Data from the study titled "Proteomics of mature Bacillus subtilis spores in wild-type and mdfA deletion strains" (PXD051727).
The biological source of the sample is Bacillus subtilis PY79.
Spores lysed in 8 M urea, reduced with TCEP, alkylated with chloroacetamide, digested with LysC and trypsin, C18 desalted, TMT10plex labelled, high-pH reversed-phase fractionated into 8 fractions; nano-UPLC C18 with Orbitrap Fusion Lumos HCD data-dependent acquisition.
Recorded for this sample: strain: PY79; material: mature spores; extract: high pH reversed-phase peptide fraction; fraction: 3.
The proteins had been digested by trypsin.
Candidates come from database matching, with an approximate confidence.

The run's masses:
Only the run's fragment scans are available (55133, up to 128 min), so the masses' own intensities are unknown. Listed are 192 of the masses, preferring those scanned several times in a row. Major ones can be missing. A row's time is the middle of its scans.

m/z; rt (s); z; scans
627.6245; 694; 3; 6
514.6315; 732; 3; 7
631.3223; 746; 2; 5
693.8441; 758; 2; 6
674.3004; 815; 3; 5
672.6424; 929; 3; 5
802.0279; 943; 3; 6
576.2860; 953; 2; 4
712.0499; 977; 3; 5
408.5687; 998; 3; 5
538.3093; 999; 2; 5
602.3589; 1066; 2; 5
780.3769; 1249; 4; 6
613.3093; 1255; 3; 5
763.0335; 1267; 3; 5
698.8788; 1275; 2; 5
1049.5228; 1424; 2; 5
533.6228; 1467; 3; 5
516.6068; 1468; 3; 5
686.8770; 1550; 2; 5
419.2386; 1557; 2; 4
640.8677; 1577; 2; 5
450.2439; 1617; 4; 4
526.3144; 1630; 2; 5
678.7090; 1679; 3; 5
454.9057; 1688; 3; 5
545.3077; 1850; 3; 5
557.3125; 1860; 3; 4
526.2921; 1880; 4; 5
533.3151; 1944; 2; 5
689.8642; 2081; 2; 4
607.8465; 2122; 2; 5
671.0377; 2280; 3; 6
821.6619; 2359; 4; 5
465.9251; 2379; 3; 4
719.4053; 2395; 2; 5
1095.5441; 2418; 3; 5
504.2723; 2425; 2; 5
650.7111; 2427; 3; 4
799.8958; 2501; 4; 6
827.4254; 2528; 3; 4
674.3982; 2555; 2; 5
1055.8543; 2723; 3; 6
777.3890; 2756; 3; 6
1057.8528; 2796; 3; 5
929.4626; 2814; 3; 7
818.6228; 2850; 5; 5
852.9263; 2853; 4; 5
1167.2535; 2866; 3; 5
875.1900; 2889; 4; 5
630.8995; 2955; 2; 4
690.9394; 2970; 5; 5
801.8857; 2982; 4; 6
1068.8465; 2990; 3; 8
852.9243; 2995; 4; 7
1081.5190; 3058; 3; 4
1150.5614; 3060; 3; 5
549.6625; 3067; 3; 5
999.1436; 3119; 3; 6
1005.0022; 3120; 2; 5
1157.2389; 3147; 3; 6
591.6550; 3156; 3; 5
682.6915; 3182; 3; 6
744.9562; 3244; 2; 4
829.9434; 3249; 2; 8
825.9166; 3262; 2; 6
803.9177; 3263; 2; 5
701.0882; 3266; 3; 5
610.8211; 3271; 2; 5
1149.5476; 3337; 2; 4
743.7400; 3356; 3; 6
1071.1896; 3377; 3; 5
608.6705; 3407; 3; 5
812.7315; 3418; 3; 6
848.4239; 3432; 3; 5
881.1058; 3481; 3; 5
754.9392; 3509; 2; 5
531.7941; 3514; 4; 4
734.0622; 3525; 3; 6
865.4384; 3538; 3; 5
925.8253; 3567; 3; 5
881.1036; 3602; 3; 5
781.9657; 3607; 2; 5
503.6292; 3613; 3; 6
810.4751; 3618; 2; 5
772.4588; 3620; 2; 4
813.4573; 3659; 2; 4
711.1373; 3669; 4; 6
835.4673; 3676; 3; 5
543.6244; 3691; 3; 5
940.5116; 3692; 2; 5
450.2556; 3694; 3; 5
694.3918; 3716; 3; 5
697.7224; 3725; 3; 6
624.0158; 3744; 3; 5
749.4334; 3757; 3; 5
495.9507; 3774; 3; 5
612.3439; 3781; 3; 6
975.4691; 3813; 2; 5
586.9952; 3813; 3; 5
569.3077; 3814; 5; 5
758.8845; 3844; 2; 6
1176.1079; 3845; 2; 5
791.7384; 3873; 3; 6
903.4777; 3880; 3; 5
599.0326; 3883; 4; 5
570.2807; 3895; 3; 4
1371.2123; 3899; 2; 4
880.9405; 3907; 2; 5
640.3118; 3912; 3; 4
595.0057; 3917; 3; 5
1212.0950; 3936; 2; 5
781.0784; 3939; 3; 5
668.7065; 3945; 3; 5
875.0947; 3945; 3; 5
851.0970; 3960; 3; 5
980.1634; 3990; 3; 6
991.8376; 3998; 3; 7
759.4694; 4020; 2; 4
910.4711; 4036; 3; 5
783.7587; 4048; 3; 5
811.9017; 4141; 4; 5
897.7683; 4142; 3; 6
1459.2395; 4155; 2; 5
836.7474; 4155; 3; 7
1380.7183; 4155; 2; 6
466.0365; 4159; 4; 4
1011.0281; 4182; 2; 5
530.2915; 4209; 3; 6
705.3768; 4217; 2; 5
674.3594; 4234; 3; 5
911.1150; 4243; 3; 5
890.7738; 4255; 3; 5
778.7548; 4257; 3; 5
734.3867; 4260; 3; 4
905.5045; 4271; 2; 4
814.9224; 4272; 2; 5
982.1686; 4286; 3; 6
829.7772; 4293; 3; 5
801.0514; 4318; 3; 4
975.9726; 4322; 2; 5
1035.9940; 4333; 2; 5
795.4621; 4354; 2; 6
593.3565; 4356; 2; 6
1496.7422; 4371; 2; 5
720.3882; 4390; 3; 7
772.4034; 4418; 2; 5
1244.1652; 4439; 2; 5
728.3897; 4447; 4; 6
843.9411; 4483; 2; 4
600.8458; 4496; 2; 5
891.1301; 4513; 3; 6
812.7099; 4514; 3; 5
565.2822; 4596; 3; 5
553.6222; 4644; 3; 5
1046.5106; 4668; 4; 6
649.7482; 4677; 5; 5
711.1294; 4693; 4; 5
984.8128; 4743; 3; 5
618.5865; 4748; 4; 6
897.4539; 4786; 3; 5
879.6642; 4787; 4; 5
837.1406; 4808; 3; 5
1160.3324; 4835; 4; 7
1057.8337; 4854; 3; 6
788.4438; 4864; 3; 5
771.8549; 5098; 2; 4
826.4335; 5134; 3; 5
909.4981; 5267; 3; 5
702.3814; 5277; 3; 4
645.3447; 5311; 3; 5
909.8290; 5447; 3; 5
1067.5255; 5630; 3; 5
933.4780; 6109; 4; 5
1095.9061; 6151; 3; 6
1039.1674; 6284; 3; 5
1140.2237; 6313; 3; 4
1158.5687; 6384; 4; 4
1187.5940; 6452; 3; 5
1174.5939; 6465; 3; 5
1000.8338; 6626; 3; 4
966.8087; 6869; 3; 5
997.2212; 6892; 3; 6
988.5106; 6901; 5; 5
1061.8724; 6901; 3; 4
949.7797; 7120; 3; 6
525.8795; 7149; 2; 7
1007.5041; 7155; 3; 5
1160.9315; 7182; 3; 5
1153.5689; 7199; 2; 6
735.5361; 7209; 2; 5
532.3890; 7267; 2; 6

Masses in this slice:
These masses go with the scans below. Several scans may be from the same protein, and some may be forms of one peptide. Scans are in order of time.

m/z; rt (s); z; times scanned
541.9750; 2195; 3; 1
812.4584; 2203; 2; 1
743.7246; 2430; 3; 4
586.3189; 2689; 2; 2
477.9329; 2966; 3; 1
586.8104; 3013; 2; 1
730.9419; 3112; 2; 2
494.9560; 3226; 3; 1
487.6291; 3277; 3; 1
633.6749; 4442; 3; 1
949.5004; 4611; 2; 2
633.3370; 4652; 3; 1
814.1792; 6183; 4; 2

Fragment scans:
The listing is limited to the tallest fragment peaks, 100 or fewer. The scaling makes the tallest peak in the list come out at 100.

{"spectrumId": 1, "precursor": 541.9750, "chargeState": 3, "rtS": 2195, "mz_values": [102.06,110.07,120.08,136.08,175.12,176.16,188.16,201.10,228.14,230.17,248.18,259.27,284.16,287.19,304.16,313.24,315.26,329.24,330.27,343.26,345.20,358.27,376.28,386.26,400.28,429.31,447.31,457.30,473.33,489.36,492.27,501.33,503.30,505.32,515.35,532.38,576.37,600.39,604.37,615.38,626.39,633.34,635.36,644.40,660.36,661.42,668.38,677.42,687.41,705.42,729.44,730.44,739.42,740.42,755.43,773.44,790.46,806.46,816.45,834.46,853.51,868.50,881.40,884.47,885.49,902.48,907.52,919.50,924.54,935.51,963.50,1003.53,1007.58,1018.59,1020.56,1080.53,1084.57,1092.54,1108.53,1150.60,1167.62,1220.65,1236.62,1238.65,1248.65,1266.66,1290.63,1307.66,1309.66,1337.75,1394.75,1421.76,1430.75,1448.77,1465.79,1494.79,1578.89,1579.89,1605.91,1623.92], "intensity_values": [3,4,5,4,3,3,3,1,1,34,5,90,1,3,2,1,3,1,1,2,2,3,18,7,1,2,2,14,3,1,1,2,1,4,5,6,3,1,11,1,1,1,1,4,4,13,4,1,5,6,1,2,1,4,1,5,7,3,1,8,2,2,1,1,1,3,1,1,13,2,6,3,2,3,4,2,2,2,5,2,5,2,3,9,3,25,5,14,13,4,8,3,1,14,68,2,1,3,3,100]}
Fragment assignments: 102.06 immonium E | 120.08 immonium F | 230.17 tag ion | 287.19 b1 | 358.27 a2 | 376.28 y1 | 386.26 b2 | 429.31 a3 | 457.30 b3 | 515.35 y2-17 | 532.38 y2 | 576.37 a4 | 604.37 b4 | 644.40 y3-17 | 660.36 y9-18^2+ | 661.42 y3 | 677.42 a5 | 687.41 b5-18 | 705.42 b5 | 773.44 y4-17 | 790.46 y4 | 806.46 a6 | 816.45 b6-18 | 834.46 b6 | 902.48 y5-17 | 919.50 y5 | 935.51 a7 | 963.50 b7 | 1003.53 y6-17 | 1020.56 y6 | 1092.54 b8 | 1150.60 y7-17 | 1167.62 y7 | 1220.65 y8-18 | 1238.65 y8 | 1248.65 b9 | 1623.92 precursor
Leading candidate: (+229.16)-GVAFTEEERK(+229.16)
Match confidence: 99%
Protein: NAD-dependent malic enzyme 3 (malS, O34389)

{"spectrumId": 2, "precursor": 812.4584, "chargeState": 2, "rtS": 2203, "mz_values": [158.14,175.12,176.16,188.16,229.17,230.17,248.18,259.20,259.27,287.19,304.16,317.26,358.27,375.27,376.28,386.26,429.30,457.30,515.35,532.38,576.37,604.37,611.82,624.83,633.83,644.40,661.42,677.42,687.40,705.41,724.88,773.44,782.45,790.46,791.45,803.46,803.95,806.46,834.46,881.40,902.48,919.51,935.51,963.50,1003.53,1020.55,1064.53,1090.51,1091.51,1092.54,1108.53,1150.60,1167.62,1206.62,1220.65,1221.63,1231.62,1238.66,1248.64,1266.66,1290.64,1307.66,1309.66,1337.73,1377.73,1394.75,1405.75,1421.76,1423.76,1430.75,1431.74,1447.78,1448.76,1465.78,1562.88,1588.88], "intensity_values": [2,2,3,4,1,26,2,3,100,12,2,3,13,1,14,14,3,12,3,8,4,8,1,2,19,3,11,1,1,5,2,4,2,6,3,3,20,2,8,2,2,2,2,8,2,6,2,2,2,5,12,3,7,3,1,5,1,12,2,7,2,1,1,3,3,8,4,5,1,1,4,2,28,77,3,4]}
The same neutral mass as scan 1, in a different charge state and at about the same time. Shared peaks include scan 1's y1, y2, y3, y4, y5, y6, y7 and y8.
Fragment assignments: 230.17 tag ion | 259.20 a1 | 287.19 b1 | 358.27 a2 | 376.28 y1 | 386.26 b2 | 429.30 a3 | 457.30 b3 | 515.35 y2-17 | 532.38 y2 | 576.37 a4 | 604.37 b4 | 624.83 b9^2+ | 644.40 y3-17 | 661.42 y3 | 677.42 a5 | 687.40 b5-18 | 705.41 b5 | 773.44 y4-17 | 790.46 y4 | 803.46 precursor-18^2+ | 803.95 precursor-17^2+ | 806.46 a6 | 834.46 b6 | 902.48 y5-17 | 919.51 y5 | 935.51 a7 | 963.50 b7 | 1003.53 y6-17 | 1020.55 y6 | 1092.54 b8 | 1150.60 y7-17 | 1167.62 y7 | 1220.65 y8-18 | 1221.63 y8-17 | 1231.62 b9-17 | 1238.66 y8 | 1248.64 b9 | 1337.73 y9
Leading candidate: (+229.16)-GVAFTEEERK(+229.16)
Match confidence: 99%
Protein: NAD-dependent malic enzyme 3 (malS, O34389)

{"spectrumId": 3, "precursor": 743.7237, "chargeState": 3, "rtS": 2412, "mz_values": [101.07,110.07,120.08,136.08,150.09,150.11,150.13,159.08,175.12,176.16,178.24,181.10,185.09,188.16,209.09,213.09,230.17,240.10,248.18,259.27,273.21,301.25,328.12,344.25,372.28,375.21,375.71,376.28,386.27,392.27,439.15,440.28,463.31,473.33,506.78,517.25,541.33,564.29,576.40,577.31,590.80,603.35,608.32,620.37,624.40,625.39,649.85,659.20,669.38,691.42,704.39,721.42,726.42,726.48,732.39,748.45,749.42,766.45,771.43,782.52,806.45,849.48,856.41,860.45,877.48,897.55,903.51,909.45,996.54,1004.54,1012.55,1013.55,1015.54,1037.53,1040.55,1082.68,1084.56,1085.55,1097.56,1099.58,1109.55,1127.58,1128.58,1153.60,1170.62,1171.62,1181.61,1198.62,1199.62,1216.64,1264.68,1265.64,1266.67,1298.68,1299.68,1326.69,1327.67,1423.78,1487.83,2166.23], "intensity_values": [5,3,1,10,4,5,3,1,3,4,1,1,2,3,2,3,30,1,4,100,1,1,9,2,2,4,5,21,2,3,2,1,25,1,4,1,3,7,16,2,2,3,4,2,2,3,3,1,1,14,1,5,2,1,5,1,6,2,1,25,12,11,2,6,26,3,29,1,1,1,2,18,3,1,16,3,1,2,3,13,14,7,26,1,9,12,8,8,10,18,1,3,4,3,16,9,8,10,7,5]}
Fragment assignments: 101.07 immonium Q | 136.08 immonium Y | 230.17 tag ion | 328.12 internal PDD | 375.21 b4^2+ | 376.28 y1 | 386.27 b1 | 440.28 b2-17 | 463.31 y2 | 564.29 b7^2+ | 576.40 y3 | 590.80 b8-18^2+ | 603.35 b3-17 | 620.37 b3 | 691.42 y4 | 721.42 a4 | 732.39 b4-17 | 749.42 b4 | 806.45 y5 | 849.48 a5 | 860.45 b5-17 | 877.48 b5 | 903.51 y6 | 1012.55 a6 | 1013.55 y7-18 | 1040.55 b6 | 1099.58 a7 | 1109.55 b7-18 | 1127.58 b7 | 1170.62 a8 | 1171.62 y9-18 | 1198.62 b8 | 1199.62 b8 iso1 | 1298.68 a9 | 1326.69 b9
Leading candidate: (+229.16)-RAYEQYSAQPDDLSK(+229.16)
Match confidence: 99%
Protein: NAD-dependent malic enzyme 3 (malS, O34389)

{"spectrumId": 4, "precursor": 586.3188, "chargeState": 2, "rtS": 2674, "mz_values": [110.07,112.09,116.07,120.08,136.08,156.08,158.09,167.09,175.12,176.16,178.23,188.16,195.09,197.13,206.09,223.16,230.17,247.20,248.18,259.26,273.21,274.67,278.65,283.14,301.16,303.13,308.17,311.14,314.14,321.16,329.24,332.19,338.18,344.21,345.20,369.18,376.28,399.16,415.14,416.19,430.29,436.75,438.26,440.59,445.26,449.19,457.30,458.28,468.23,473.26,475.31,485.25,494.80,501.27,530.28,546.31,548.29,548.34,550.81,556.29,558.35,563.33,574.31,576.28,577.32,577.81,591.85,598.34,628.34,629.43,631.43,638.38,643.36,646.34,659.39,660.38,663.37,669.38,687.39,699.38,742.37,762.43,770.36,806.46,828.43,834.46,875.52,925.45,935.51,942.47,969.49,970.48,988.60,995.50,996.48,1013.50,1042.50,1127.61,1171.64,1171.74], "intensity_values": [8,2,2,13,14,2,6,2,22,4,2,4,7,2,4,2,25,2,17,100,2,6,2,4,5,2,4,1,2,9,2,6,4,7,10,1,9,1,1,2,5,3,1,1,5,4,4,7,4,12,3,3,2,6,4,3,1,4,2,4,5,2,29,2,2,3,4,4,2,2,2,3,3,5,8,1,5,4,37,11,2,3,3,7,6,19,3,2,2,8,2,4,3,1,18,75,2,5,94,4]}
Fragment assignments: 112.09 immonium R-17 | 120.08 immonium F | 136.08 immonium Y | 158.09 y1-17 | 175.12 y1 | 230.17 tag ion | 321.16 y2-17 | 338.18 y2 | 344.21 b1 | 445.26 a2 | 468.23 y3-17 | 473.26 b2 | 485.25 y3 | 546.31 a3 | 556.29 b3-18 | 574.31 b3 | 577.32 precursor-18^2+ | 577.81 precursor-17^2+ | 598.34 y4 | 659.39 a4 | 669.38 b4-18 | 687.39 b4 | 699.38 y5 | 806.46 a5 | 828.43 y6 | 834.46 b5 | 1171.64 precursor
Leading candidate: (+229.16)-NETLFYR
Match confidence: 99%
Protein: NAD-dependent malic enzyme 3 (malS, O34389)

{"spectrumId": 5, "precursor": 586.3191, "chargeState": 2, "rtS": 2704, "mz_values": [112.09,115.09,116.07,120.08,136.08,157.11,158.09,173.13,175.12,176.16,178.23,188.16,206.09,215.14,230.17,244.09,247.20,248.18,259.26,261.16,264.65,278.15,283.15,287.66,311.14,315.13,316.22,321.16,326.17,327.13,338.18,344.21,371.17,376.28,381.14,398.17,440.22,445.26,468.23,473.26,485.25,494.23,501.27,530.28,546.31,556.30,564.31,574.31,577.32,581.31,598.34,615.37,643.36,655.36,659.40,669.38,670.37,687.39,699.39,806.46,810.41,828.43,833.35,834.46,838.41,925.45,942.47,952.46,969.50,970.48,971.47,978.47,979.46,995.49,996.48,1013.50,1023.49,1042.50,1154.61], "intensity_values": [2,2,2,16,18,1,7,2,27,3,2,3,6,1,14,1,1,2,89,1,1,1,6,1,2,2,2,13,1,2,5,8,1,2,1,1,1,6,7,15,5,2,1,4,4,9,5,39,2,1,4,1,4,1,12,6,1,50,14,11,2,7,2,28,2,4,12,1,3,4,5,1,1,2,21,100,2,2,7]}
The same precursor as scan 4. Shared peaks include that scan's b4, b5, y1, y2, y3, y4, y5 and y6.
Fragment assignments: 112.09 immonium R-17 | 120.08 immonium F | 136.08 immonium Y | 157.11 y1-18 | 158.09 y1-17 | 175.12 y1 | 215.14 internal TL | 230.17 tag ion | 261.16 internal LF | 283.15 internal FY-28 | 311.14 internal FY | 316.22 a1 | 321.16 y2-17 | 338.18 y2 | 344.21 b1 | 445.26 a2 | 468.23 y3-17 | 473.26 b2 | 485.25 y3 | 546.31 a3 | 556.30 b3-18 | 574.31 b3 | 577.32 precursor-18^2+ | 581.31 y4-17 | 598.34 y4 | 659.40 a4 | 669.38 b4-18 | 670.37 b4-17 | 687.39 b4 | 699.39 y5 | 806.46 a5 | 810.41 y6-18 | 828.43 y6 | 834.46 b5
Leading candidate: (+229.16)-NETLFYR
Match confidence: 99%
Protein: NAD-dependent malic enzyme 3 (malS, O34389)

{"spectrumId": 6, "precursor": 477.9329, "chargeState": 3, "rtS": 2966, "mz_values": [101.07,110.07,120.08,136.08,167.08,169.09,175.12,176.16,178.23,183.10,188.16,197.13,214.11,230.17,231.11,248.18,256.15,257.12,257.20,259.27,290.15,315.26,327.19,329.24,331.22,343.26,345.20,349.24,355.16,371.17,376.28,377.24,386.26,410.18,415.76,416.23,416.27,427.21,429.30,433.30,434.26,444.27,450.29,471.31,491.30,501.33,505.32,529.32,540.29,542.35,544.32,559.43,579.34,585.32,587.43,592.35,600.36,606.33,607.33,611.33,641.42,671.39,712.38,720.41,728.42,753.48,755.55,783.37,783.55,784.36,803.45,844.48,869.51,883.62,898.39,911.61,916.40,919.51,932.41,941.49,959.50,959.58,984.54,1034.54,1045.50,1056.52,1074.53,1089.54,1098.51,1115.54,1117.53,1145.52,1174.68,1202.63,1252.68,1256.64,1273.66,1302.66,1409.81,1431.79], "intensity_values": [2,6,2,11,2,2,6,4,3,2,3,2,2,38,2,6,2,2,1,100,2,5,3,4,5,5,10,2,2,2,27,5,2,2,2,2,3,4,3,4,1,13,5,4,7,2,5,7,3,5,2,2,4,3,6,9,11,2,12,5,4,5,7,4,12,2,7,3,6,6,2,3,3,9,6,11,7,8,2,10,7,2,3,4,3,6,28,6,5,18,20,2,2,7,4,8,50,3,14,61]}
Fragment assignments: 110.07 immonium H | 136.08 immonium Y | 175.12 y1 | 214.11 y3^2+ | 230.17 tag ion | 290.15 y2 | 345.20 b1 | 410.18 y3-17 | 427.21 y3 | 444.27 b2 | 540.29 y4 | 579.34 a3 | 607.33 b3 | 611.33 y5 | 712.38 y6 | 720.41 b4 | 803.45 b5-18 | 1431.79 precursor
Leading candidate: (+229.16)-N(+0.98)VYLTALHDR
Match confidence: 90%
Protein: NAD-dependent malic enzyme 3 (malS, O34389)

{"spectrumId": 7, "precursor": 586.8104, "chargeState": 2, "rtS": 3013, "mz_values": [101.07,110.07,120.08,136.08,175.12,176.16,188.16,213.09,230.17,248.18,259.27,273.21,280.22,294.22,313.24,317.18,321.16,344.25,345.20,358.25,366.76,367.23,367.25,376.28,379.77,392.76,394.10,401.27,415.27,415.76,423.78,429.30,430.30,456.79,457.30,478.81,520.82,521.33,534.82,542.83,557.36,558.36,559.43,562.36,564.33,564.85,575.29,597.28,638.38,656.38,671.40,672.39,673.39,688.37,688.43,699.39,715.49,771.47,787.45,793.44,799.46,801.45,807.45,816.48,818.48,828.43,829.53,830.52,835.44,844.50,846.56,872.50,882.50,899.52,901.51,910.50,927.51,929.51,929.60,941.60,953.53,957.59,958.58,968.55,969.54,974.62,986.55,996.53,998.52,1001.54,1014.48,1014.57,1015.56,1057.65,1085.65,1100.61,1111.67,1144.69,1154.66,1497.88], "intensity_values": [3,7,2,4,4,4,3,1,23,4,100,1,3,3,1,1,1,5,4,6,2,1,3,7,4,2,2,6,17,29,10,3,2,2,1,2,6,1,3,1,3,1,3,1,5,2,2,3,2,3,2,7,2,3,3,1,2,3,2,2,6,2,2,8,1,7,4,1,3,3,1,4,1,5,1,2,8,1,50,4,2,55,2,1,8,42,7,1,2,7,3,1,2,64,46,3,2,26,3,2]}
Relative to scan 5, the neutral mass is about 0.98 Da heavier. The peaks in common include that scan's y1, y5 and y6. Moved by the same mass: scan 5's b1 to 345.20, b3 to 575.29, b4 to 688.37, b5 to 835.44.
Fragment assignments: 120.08 immonium F | 136.08 immonium Y | 175.12 y1 | 230.17 tag ion | 321.16 y2-17 | 345.20 b1 | 575.29 b3 | 688.37 b4 | 699.39 y5 | 807.45 a5 | 828.43 y6 | 835.44 b5
Leading candidate: (+229.16)-N(+0.98)ETLFYR
Match confidence: 80%
Next best: anything else - 20%
Protein: NAD-dependent malic enzyme 3 (malS, O34389), if the peptide is right

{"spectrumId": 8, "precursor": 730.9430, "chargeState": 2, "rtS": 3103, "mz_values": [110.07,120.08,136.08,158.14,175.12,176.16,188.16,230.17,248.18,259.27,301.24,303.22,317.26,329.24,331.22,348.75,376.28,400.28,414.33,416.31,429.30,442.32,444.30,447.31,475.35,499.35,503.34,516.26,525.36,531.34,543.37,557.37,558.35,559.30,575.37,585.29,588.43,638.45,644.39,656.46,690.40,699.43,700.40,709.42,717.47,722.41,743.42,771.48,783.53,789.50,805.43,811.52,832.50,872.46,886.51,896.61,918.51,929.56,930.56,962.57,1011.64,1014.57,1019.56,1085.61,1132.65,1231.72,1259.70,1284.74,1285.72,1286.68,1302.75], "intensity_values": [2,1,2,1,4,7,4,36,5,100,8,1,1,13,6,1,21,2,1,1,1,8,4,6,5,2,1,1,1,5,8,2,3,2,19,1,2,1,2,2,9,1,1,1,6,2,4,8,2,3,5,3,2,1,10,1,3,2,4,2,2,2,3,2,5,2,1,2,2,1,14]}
Fragment assignments: 230.17 tag ion | 301.24 a1 | 329.24 b1 | 376.28 y1 | 414.33 a2 | 429.30 y2-18 | 442.32 b2 | 447.31 y2 | 525.36 b3-18 | 543.37 b3 | 557.37 y3-18 | 558.35 y3-17 | 575.37 y3 | 638.45 b4-18 | 656.46 b4 | 690.40 y4 | 771.48 b5 | 805.43 y5 | 886.51 b6 | 918.51 y6 | 1014.57 b7 | 1019.56 y7 | 1085.61 b8 | 1132.65 y8
Leading candidate: (+229.16)-VLTIDDQAK(+229.16)
Match confidence: 99%
Protein: NAD-dependent malic enzyme 3 (malS, O34389)
Probable second peptide in the scan: (+229.16)-TLSPDEIVK(+229.16), charge 2, m/z 730.44; its peaks: 444.30 b2 | 475.35 y2 | 531.34 b3 | 588.43 y3 | 717.47 y4 | 743.42 b5 | 832.50 y5 | 872.46 b6 | 929.56 y6

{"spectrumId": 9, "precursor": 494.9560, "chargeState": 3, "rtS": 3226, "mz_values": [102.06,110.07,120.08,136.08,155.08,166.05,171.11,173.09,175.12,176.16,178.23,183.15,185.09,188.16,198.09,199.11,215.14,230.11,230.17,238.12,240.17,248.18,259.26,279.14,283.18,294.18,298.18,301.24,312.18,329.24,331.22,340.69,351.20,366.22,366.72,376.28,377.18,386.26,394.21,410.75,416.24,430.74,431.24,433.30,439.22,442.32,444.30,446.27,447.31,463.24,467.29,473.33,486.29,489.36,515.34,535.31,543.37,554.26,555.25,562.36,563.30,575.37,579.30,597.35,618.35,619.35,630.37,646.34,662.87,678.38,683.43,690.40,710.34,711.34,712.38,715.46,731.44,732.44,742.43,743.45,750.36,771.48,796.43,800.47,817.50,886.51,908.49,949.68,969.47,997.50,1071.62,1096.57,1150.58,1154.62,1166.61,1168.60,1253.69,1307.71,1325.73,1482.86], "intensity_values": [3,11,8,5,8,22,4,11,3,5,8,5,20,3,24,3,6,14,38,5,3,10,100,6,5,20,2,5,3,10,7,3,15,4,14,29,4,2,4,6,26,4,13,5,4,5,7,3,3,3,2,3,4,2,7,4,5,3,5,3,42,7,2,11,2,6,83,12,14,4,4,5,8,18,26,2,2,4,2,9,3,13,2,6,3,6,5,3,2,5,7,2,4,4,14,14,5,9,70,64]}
Fragment assignments: 230.17 tag ion | 301.24 a1 | 329.24 b1 | 376.28 y1 | 442.32 b2 | 447.31 y2 | 543.37 b3 | 575.37 y3 | 712.38 y4 | 771.48 b5 | 908.49 b6 | 1154.62 y8 | 1482.86 precursor
Leading candidate: (+229.16)-VLTIDDQAK(+229.16) with a sodium ion in place of a proton (+21.982 Da) (unlocalised)
Match confidence: 40%
Next best: anything else - 60%
Protein: NAD-dependent malic enzyme 3 (malS, O34389), if the peptide is right

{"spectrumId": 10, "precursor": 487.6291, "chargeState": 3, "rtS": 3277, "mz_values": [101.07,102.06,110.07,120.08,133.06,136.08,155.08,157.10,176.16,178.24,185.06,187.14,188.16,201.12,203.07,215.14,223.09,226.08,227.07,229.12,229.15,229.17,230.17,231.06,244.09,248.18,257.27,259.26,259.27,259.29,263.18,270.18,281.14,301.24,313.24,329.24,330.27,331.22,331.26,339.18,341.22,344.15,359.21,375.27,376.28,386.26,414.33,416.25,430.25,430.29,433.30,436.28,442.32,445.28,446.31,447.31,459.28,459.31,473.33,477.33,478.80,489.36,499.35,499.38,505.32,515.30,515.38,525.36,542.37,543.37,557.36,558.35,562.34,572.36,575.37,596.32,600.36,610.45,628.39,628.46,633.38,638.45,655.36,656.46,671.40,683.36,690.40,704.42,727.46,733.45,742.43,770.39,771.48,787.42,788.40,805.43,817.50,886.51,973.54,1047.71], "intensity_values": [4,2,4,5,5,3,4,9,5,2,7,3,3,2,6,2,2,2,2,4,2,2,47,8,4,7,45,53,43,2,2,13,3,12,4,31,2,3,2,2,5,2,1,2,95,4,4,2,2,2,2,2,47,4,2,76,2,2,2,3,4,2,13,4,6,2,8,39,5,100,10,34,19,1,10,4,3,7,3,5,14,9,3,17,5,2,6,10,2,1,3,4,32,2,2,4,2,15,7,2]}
The same neutral mass as scan 8, in a different charge state, but 3 min later. Recurring here: that scan's b4, b5, b6, y1, y2, y3, y4 and y5.
Fragment assignments: 101.07 immonium Q | 187.14 internal LT-28 | 201.12 internal ID-28 | 203.07 internal DD-28 | 215.14 internal LT | 229.12 internal ID | 230.17 tag ion | 231.06 internal DD | 244.09 internal DQ | 301.24 a1 | 329.24 b1 | 344.15 internal IDD | 376.28 y1 | 414.33 a2 | 430.29 y2-17 | 442.32 b2 | 447.31 y2 | 515.38 a3 | 525.36 b3-18 | 543.37 b3 | 558.35 y3-17 | 575.37 y3 | 628.46 a4 | 638.45 b4-18 | 656.46 b4 | 690.40 y4 | 771.48 b5 | 787.42 y5-18 | 788.40 y5-17 | 805.43 y5 | 886.51 b6
Leading candidate: (+229.16)-VLTIDDQAK(+229.16)
Match confidence: 99%
Protein: NAD-dependent malic enzyme 3 (malS, O34389)

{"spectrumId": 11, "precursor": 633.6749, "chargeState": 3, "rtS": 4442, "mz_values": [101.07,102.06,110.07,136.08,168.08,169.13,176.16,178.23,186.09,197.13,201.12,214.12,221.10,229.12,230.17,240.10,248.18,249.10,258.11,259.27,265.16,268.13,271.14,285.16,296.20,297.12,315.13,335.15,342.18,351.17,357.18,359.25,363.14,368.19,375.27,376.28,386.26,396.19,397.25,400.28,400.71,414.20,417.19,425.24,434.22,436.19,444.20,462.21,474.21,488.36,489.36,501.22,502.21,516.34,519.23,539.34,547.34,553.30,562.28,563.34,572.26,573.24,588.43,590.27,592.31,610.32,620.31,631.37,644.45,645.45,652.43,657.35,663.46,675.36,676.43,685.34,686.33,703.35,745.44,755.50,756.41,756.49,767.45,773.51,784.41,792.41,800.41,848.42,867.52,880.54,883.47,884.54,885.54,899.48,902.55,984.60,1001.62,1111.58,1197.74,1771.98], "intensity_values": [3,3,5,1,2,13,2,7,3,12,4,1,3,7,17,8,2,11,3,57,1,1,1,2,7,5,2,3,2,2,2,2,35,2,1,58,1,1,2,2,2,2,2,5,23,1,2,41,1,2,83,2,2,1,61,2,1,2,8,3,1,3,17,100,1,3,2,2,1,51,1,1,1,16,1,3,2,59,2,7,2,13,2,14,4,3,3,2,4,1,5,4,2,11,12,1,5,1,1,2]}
Fragment assignments: nothing assigned
Leading candidate: not identified

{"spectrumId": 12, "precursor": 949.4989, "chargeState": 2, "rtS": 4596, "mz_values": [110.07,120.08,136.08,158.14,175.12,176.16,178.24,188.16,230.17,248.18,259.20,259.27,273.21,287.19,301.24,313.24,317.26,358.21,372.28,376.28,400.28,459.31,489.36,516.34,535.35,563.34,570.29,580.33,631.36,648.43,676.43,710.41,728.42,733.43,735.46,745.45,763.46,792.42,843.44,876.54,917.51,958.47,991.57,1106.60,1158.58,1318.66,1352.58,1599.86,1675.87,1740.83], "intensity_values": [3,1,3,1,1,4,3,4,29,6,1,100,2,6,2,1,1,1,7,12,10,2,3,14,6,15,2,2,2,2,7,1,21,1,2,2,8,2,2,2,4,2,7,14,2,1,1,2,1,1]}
Fragment assignments: 136.08 immonium Y | 230.17 tag ion | 259.20 a1 | 287.19 b1 | 372.28 a2 | 376.28 y1 | 400.28 b2 | 459.31 y2-64 | 516.34 y3-64 | 535.35 a3 | 563.34 b3 | 580.33 y3 | 631.36 y4-64 | 648.43 a4 | 676.43 b4 | 728.42 y5-64 | 735.46 a5 | 745.45 b5-18 | 763.46 b5 | 792.42 y5 | 843.44 y6-64 | 876.54 b6 | 917.51 precursor-64^2+ | 958.47 y7-64 | 991.57 b7 | 1106.60 b8 | 1158.58 y9-64
Leading candidate: (+229.16)-GLYLSIDDPDGM(+15.99)K(+229.16)
Match confidence: 99%
Protein: NAD-dependent malic enzyme 3 (malS, O34389)

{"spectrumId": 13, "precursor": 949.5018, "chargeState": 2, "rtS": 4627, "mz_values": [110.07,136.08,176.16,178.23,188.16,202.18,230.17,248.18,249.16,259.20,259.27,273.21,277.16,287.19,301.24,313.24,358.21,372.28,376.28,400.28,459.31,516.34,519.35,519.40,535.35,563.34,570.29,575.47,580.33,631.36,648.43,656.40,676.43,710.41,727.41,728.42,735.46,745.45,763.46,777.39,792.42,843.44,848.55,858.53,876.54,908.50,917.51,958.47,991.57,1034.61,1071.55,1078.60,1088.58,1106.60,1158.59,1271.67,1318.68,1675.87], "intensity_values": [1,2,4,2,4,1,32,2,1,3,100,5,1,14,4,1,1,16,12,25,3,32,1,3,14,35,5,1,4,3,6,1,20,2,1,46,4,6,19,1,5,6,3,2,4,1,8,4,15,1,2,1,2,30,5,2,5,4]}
Same precursor as scan 12. The peaks in common include scan 12's b4, b5, b6, b7, b8, y1, y3 and y5.
Fragment assignments: 136.08 immonium Y | 230.17 tag ion | 249.16 internal LY-28 | 259.20 a1 | 277.16 internal LY | 287.19 b1 | 372.28 a2 | 376.28 y1 | 400.28 b2 | 459.31 y2-64 | 516.34 y3-64 | 535.35 a3 | 563.34 b3 | 580.33 y3 | 631.36 y4-64 | 648.43 a4 | 676.43 b4 | 728.42 y5-64 | 735.46 a5 | 745.45 b5-18 | 763.46 b5 | 792.42 y5 | 843.44 y6-64 | 848.55 a6 | 858.53 b6-18 | 876.54 b6 | 917.51 precursor-64^2+ | 958.47 y7-64 | 991.57 b7 | 1071.55 y8-64 | 1078.60 a8 | 1088.58 b8-18 | 1106.60 b8 | 1158.59 y9-64 | 1271.67 y10-64 | 1318.68 b10
Leading candidate: (+229.16)-GLYLSIDDPDGM(+15.99)K(+229.16)
Match confidence: 99%
Protein: NAD-dependent malic enzyme 3 (malS, O34389)

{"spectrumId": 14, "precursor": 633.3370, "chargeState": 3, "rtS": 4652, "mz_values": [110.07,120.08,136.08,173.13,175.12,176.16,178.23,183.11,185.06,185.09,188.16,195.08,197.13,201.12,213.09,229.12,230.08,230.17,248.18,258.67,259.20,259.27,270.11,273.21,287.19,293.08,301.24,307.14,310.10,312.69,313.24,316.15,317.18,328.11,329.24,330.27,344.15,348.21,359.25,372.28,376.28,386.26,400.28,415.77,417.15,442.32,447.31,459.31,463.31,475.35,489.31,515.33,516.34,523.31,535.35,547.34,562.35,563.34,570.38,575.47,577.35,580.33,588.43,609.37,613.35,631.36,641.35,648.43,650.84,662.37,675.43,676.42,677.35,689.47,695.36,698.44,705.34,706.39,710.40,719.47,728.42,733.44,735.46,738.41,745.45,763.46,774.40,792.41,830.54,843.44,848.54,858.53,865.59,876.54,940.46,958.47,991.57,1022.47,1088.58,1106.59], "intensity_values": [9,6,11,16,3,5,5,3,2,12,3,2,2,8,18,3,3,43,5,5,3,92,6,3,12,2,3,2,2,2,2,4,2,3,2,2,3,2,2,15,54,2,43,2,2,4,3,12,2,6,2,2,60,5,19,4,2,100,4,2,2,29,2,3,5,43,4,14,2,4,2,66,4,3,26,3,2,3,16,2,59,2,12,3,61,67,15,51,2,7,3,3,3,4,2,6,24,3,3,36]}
The same neutral mass as scan 13, in a different charge state and at about the same time. The peaks in common include scan 13's b4, b5, b6, b7, b8, y1, y3 and y5.
Fragment assignments: 136.08 immonium Y | 173.13 internal LS-28 | 183.11 internal LS-18 | 185.09 internal DP-28 | 201.12 internal LS | 213.09 internal DP | 229.12 internal ID | 230.17 tag ion | 259.20 a1 | 270.11 internal PDG | 287.19 b1 | 316.15 internal SID | 328.11 internal DDP | 344.15 internal IDD | 359.25 y1-17 | 372.28 a2 | 376.28 y1 | 400.28 b2 | 417.15 internal PDGM(+15.99) | 459.31 y2-64 | 516.34 y3-64 | 523.31 y2 | 535.35 a3 | 563.34 b3 | 580.33 y3 | 631.36 y4-64 | 648.43 a4 | 676.42 b4 | 677.35 y4-18 | 695.36 y4 | 728.42 y5-64 | 735.46 a5 | 745.45 b5-18 | 763.46 b5 | 774.40 y5-18 | 792.41 y5 | 843.44 y6-64 | 848.54 a6 | 858.53 b6-18 | 876.54 b6 | 958.47 y7-64 | 991.57 b7 | 1022.47 y7 | 1088.58 b8-18 | 1106.59 b8
Leading candidate: (+229.16)-GLYLSIDDPDGM(+15.99)K(+229.16)
Match confidence: 99%
Protein: NAD-dependent malic enzyme 3 (malS, O34389)

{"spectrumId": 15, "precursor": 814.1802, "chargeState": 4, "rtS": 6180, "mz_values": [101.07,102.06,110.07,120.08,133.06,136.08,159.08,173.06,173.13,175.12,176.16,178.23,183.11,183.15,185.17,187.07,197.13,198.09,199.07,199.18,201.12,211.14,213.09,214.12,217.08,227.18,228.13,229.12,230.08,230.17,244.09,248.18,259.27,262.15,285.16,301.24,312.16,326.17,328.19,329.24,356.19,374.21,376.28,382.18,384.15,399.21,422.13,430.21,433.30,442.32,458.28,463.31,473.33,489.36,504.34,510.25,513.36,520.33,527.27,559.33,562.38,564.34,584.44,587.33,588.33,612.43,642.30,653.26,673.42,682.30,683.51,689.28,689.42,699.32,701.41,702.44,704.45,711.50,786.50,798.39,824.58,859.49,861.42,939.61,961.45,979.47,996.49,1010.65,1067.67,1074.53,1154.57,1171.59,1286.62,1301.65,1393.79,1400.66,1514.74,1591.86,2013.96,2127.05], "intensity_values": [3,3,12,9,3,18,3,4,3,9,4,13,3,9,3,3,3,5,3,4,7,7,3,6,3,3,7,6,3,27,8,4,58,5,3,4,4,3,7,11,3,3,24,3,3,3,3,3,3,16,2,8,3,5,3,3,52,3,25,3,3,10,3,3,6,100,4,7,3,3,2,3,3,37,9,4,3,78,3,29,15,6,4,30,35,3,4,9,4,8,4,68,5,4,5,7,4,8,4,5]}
Fragment assignments: 101.07 immonium Q | 102.06 immonium E | 110.07 immonium H | 136.08 immonium Y | 159.08 internal GT | 173.06 internal GN(+0.98) | 173.13 internal SL-28 | 175.12 y1 | 183.11 internal SL-18 | 183.15 internal PL-28 | 187.07 internal DA | 199.07 internal ES-18 | 199.18 internal LL-28 | 201.12 internal SL | 211.14 internal PL | 213.09 internal DP | 217.08 internal ES | 227.18 internal LL | 228.13 internal LN | 229.12 internal LD | 230.08 internal ND | 230.17 tag ion | 244.09 internal N(+0.98)Q | 262.15 y2 | 301.24 a1 | 326.17 internal DPL | 328.19 internal VLD | 329.24 b1 | 374.21 internal PLY | 382.18 y3-17 | 399.21 y3 | 442.32 b2 | 510.25 y4-17 | 513.36 b3 | 527.27 y4 | 584.44 a4 | 612.43 b4 | 642.30 y5 | 682.30 y6-17 | 683.51 a5 | 699.32 y6 | 711.50 b5 | 798.39 y7 | 824.58 b6 | 939.61 b7 | 961.45 y8 | 1010.65 b8 | 1067.67 b9 | 1074.53 y9 | 1154.57 y10-17 | 1171.59 y10 | 1286.62 y11 | 1393.79 b12-17 | 1400.66 y12
Leading candidate: (+229.16)-VLAVVLDAGTNQESLLNDPLYVGN(+0.98)QHSR via the M+1 peak
Match confidence: 55%
Next best: (+229.16)-VLAVVLDAGTN(+0.98)QESLLNDPLYVGN(+0.98)QHSR - 20%; (+229.16)-VLAVVLDAGTNQ(+0.98)ESLLNDPLYVGN(+0.98)QHSR - 5%; anything else - 20%
Protein: NAD-dependent malic enzyme 3 (malS, O34389), if the peptide is right

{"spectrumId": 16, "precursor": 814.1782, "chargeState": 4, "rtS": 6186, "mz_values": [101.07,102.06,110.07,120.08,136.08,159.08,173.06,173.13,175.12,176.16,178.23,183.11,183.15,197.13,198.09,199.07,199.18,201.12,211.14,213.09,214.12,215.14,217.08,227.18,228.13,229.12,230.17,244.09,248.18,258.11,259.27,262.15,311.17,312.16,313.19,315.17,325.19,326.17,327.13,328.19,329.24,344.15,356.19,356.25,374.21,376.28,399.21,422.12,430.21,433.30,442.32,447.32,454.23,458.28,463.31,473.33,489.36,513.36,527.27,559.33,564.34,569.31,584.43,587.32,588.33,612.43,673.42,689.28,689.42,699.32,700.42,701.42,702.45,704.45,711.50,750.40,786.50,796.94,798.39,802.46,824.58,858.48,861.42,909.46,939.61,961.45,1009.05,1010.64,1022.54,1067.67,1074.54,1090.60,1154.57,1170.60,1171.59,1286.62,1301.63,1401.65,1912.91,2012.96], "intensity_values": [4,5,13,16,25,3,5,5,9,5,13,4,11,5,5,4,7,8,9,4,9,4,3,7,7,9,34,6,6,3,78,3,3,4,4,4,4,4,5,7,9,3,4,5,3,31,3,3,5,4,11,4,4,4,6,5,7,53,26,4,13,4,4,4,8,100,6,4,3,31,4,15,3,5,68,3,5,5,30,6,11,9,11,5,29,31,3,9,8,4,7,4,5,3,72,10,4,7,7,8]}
Fragment assignments: 101.07 immonium Q | 102.06 immonium E | 110.07 immonium H | 136.08 immonium Y | 159.08 internal GT | 173.06 internal GN(+0.98) | 173.13 internal SL-28 | 175.12 y1 | 183.11 internal SL-18 | 183.15 internal PL-28 | 199.07 internal ES-18 | 199.18 internal LL-28 | 201.12 internal SL | 211.14 internal PL | 213.09 internal DP | 217.08 internal ES | 227.18 internal LL | 229.12 internal LD | 230.17 tag ion | 244.09 internal N(+0.98)Q | 258.11 internal QE | 262.15 y2 | 326.17 internal DPL | 328.19 internal VLD | 329.24 b1 | 344.15 internal LN(+0.98)D | 374.21 internal PLY | 399.21 y3 | 442.32 b2 | 513.36 b3 | 527.27 y4 | 584.43 a4 | 612.43 b4 | 699.32 y6 | 711.50 b5 | 798.39 y7 | 824.58 b6 | 939.61 b7 | 961.45 y8 | 1010.64 b8 | 1067.67 b9 | 1074.54 y9 | 1154.57 y10-17 | 1171.59 y10 | 1286.62 y11 | 1401.65 y12
Leading candidate: (+229.16)-VLAVVLDAGTNQESLLN(+0.98)DPLYVGN(+0.98)QHSR
Match confidence: 90%
Next best: (+229.16)-VLAVVLDAGTN(+0.98)QESLLNDPLYVGN(+0.98)QHSR - 5%
Same sequence; the site is what is uncertain.
Protein: NAD-dependent malic enzyme 3 (malS, O34389)

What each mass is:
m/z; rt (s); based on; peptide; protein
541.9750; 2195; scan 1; (+229.16)-GVAFTEEERK(+229.16); malS
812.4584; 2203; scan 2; (+229.16)-GVAFTEEERK(+229.16); malS
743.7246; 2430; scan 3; (+229.16)-RAYEQYSAQPDDLSK(+229.16); malS
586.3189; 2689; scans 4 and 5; (+229.16)-NETLFYR; malS
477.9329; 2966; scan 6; (+229.16)-N(+0.98)VYLTALHDR; malS
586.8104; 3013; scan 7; (+229.16)-N(+0.98)ETLFYR (uncertain); malS, if the peptide is right
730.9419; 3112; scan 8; (+229.16)-VLTIDDQAK(+229.16); malS
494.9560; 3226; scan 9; (+229.16)-VLTIDDQAK(+229.16) with a sodium ion in place of a proton (+21.982 Da) (unlocalised) (only a guess); malS, if the peptide is right
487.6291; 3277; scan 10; (+229.16)-VLTIDDQAK(+229.16); malS
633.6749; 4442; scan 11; no label; -
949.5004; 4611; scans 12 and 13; (+229.16)-GLYLSIDDPDGM(+15.99)K(+229.16); malS
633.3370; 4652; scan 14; (+229.16)-GLYLSIDDPDGM(+15.99)K(+229.16); malS
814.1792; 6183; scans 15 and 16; (+229.16)-VLAVVLDAGTNQESLLN(+0.98)DPLYVGN(+0.98)QHSR (site uncertain); malS

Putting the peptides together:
- Scans 1, 2, 3, 4, 5, 6, 8, 10, 12, 13, 14 and 16: 7 peptides of NAD-dependent malic enzyme 3 (malS, O34389). These scans cover residues 30-39, 51-91, 125-137 and 193-220 of its 566 residues. Scans 7, 9 and 15 may belong here too.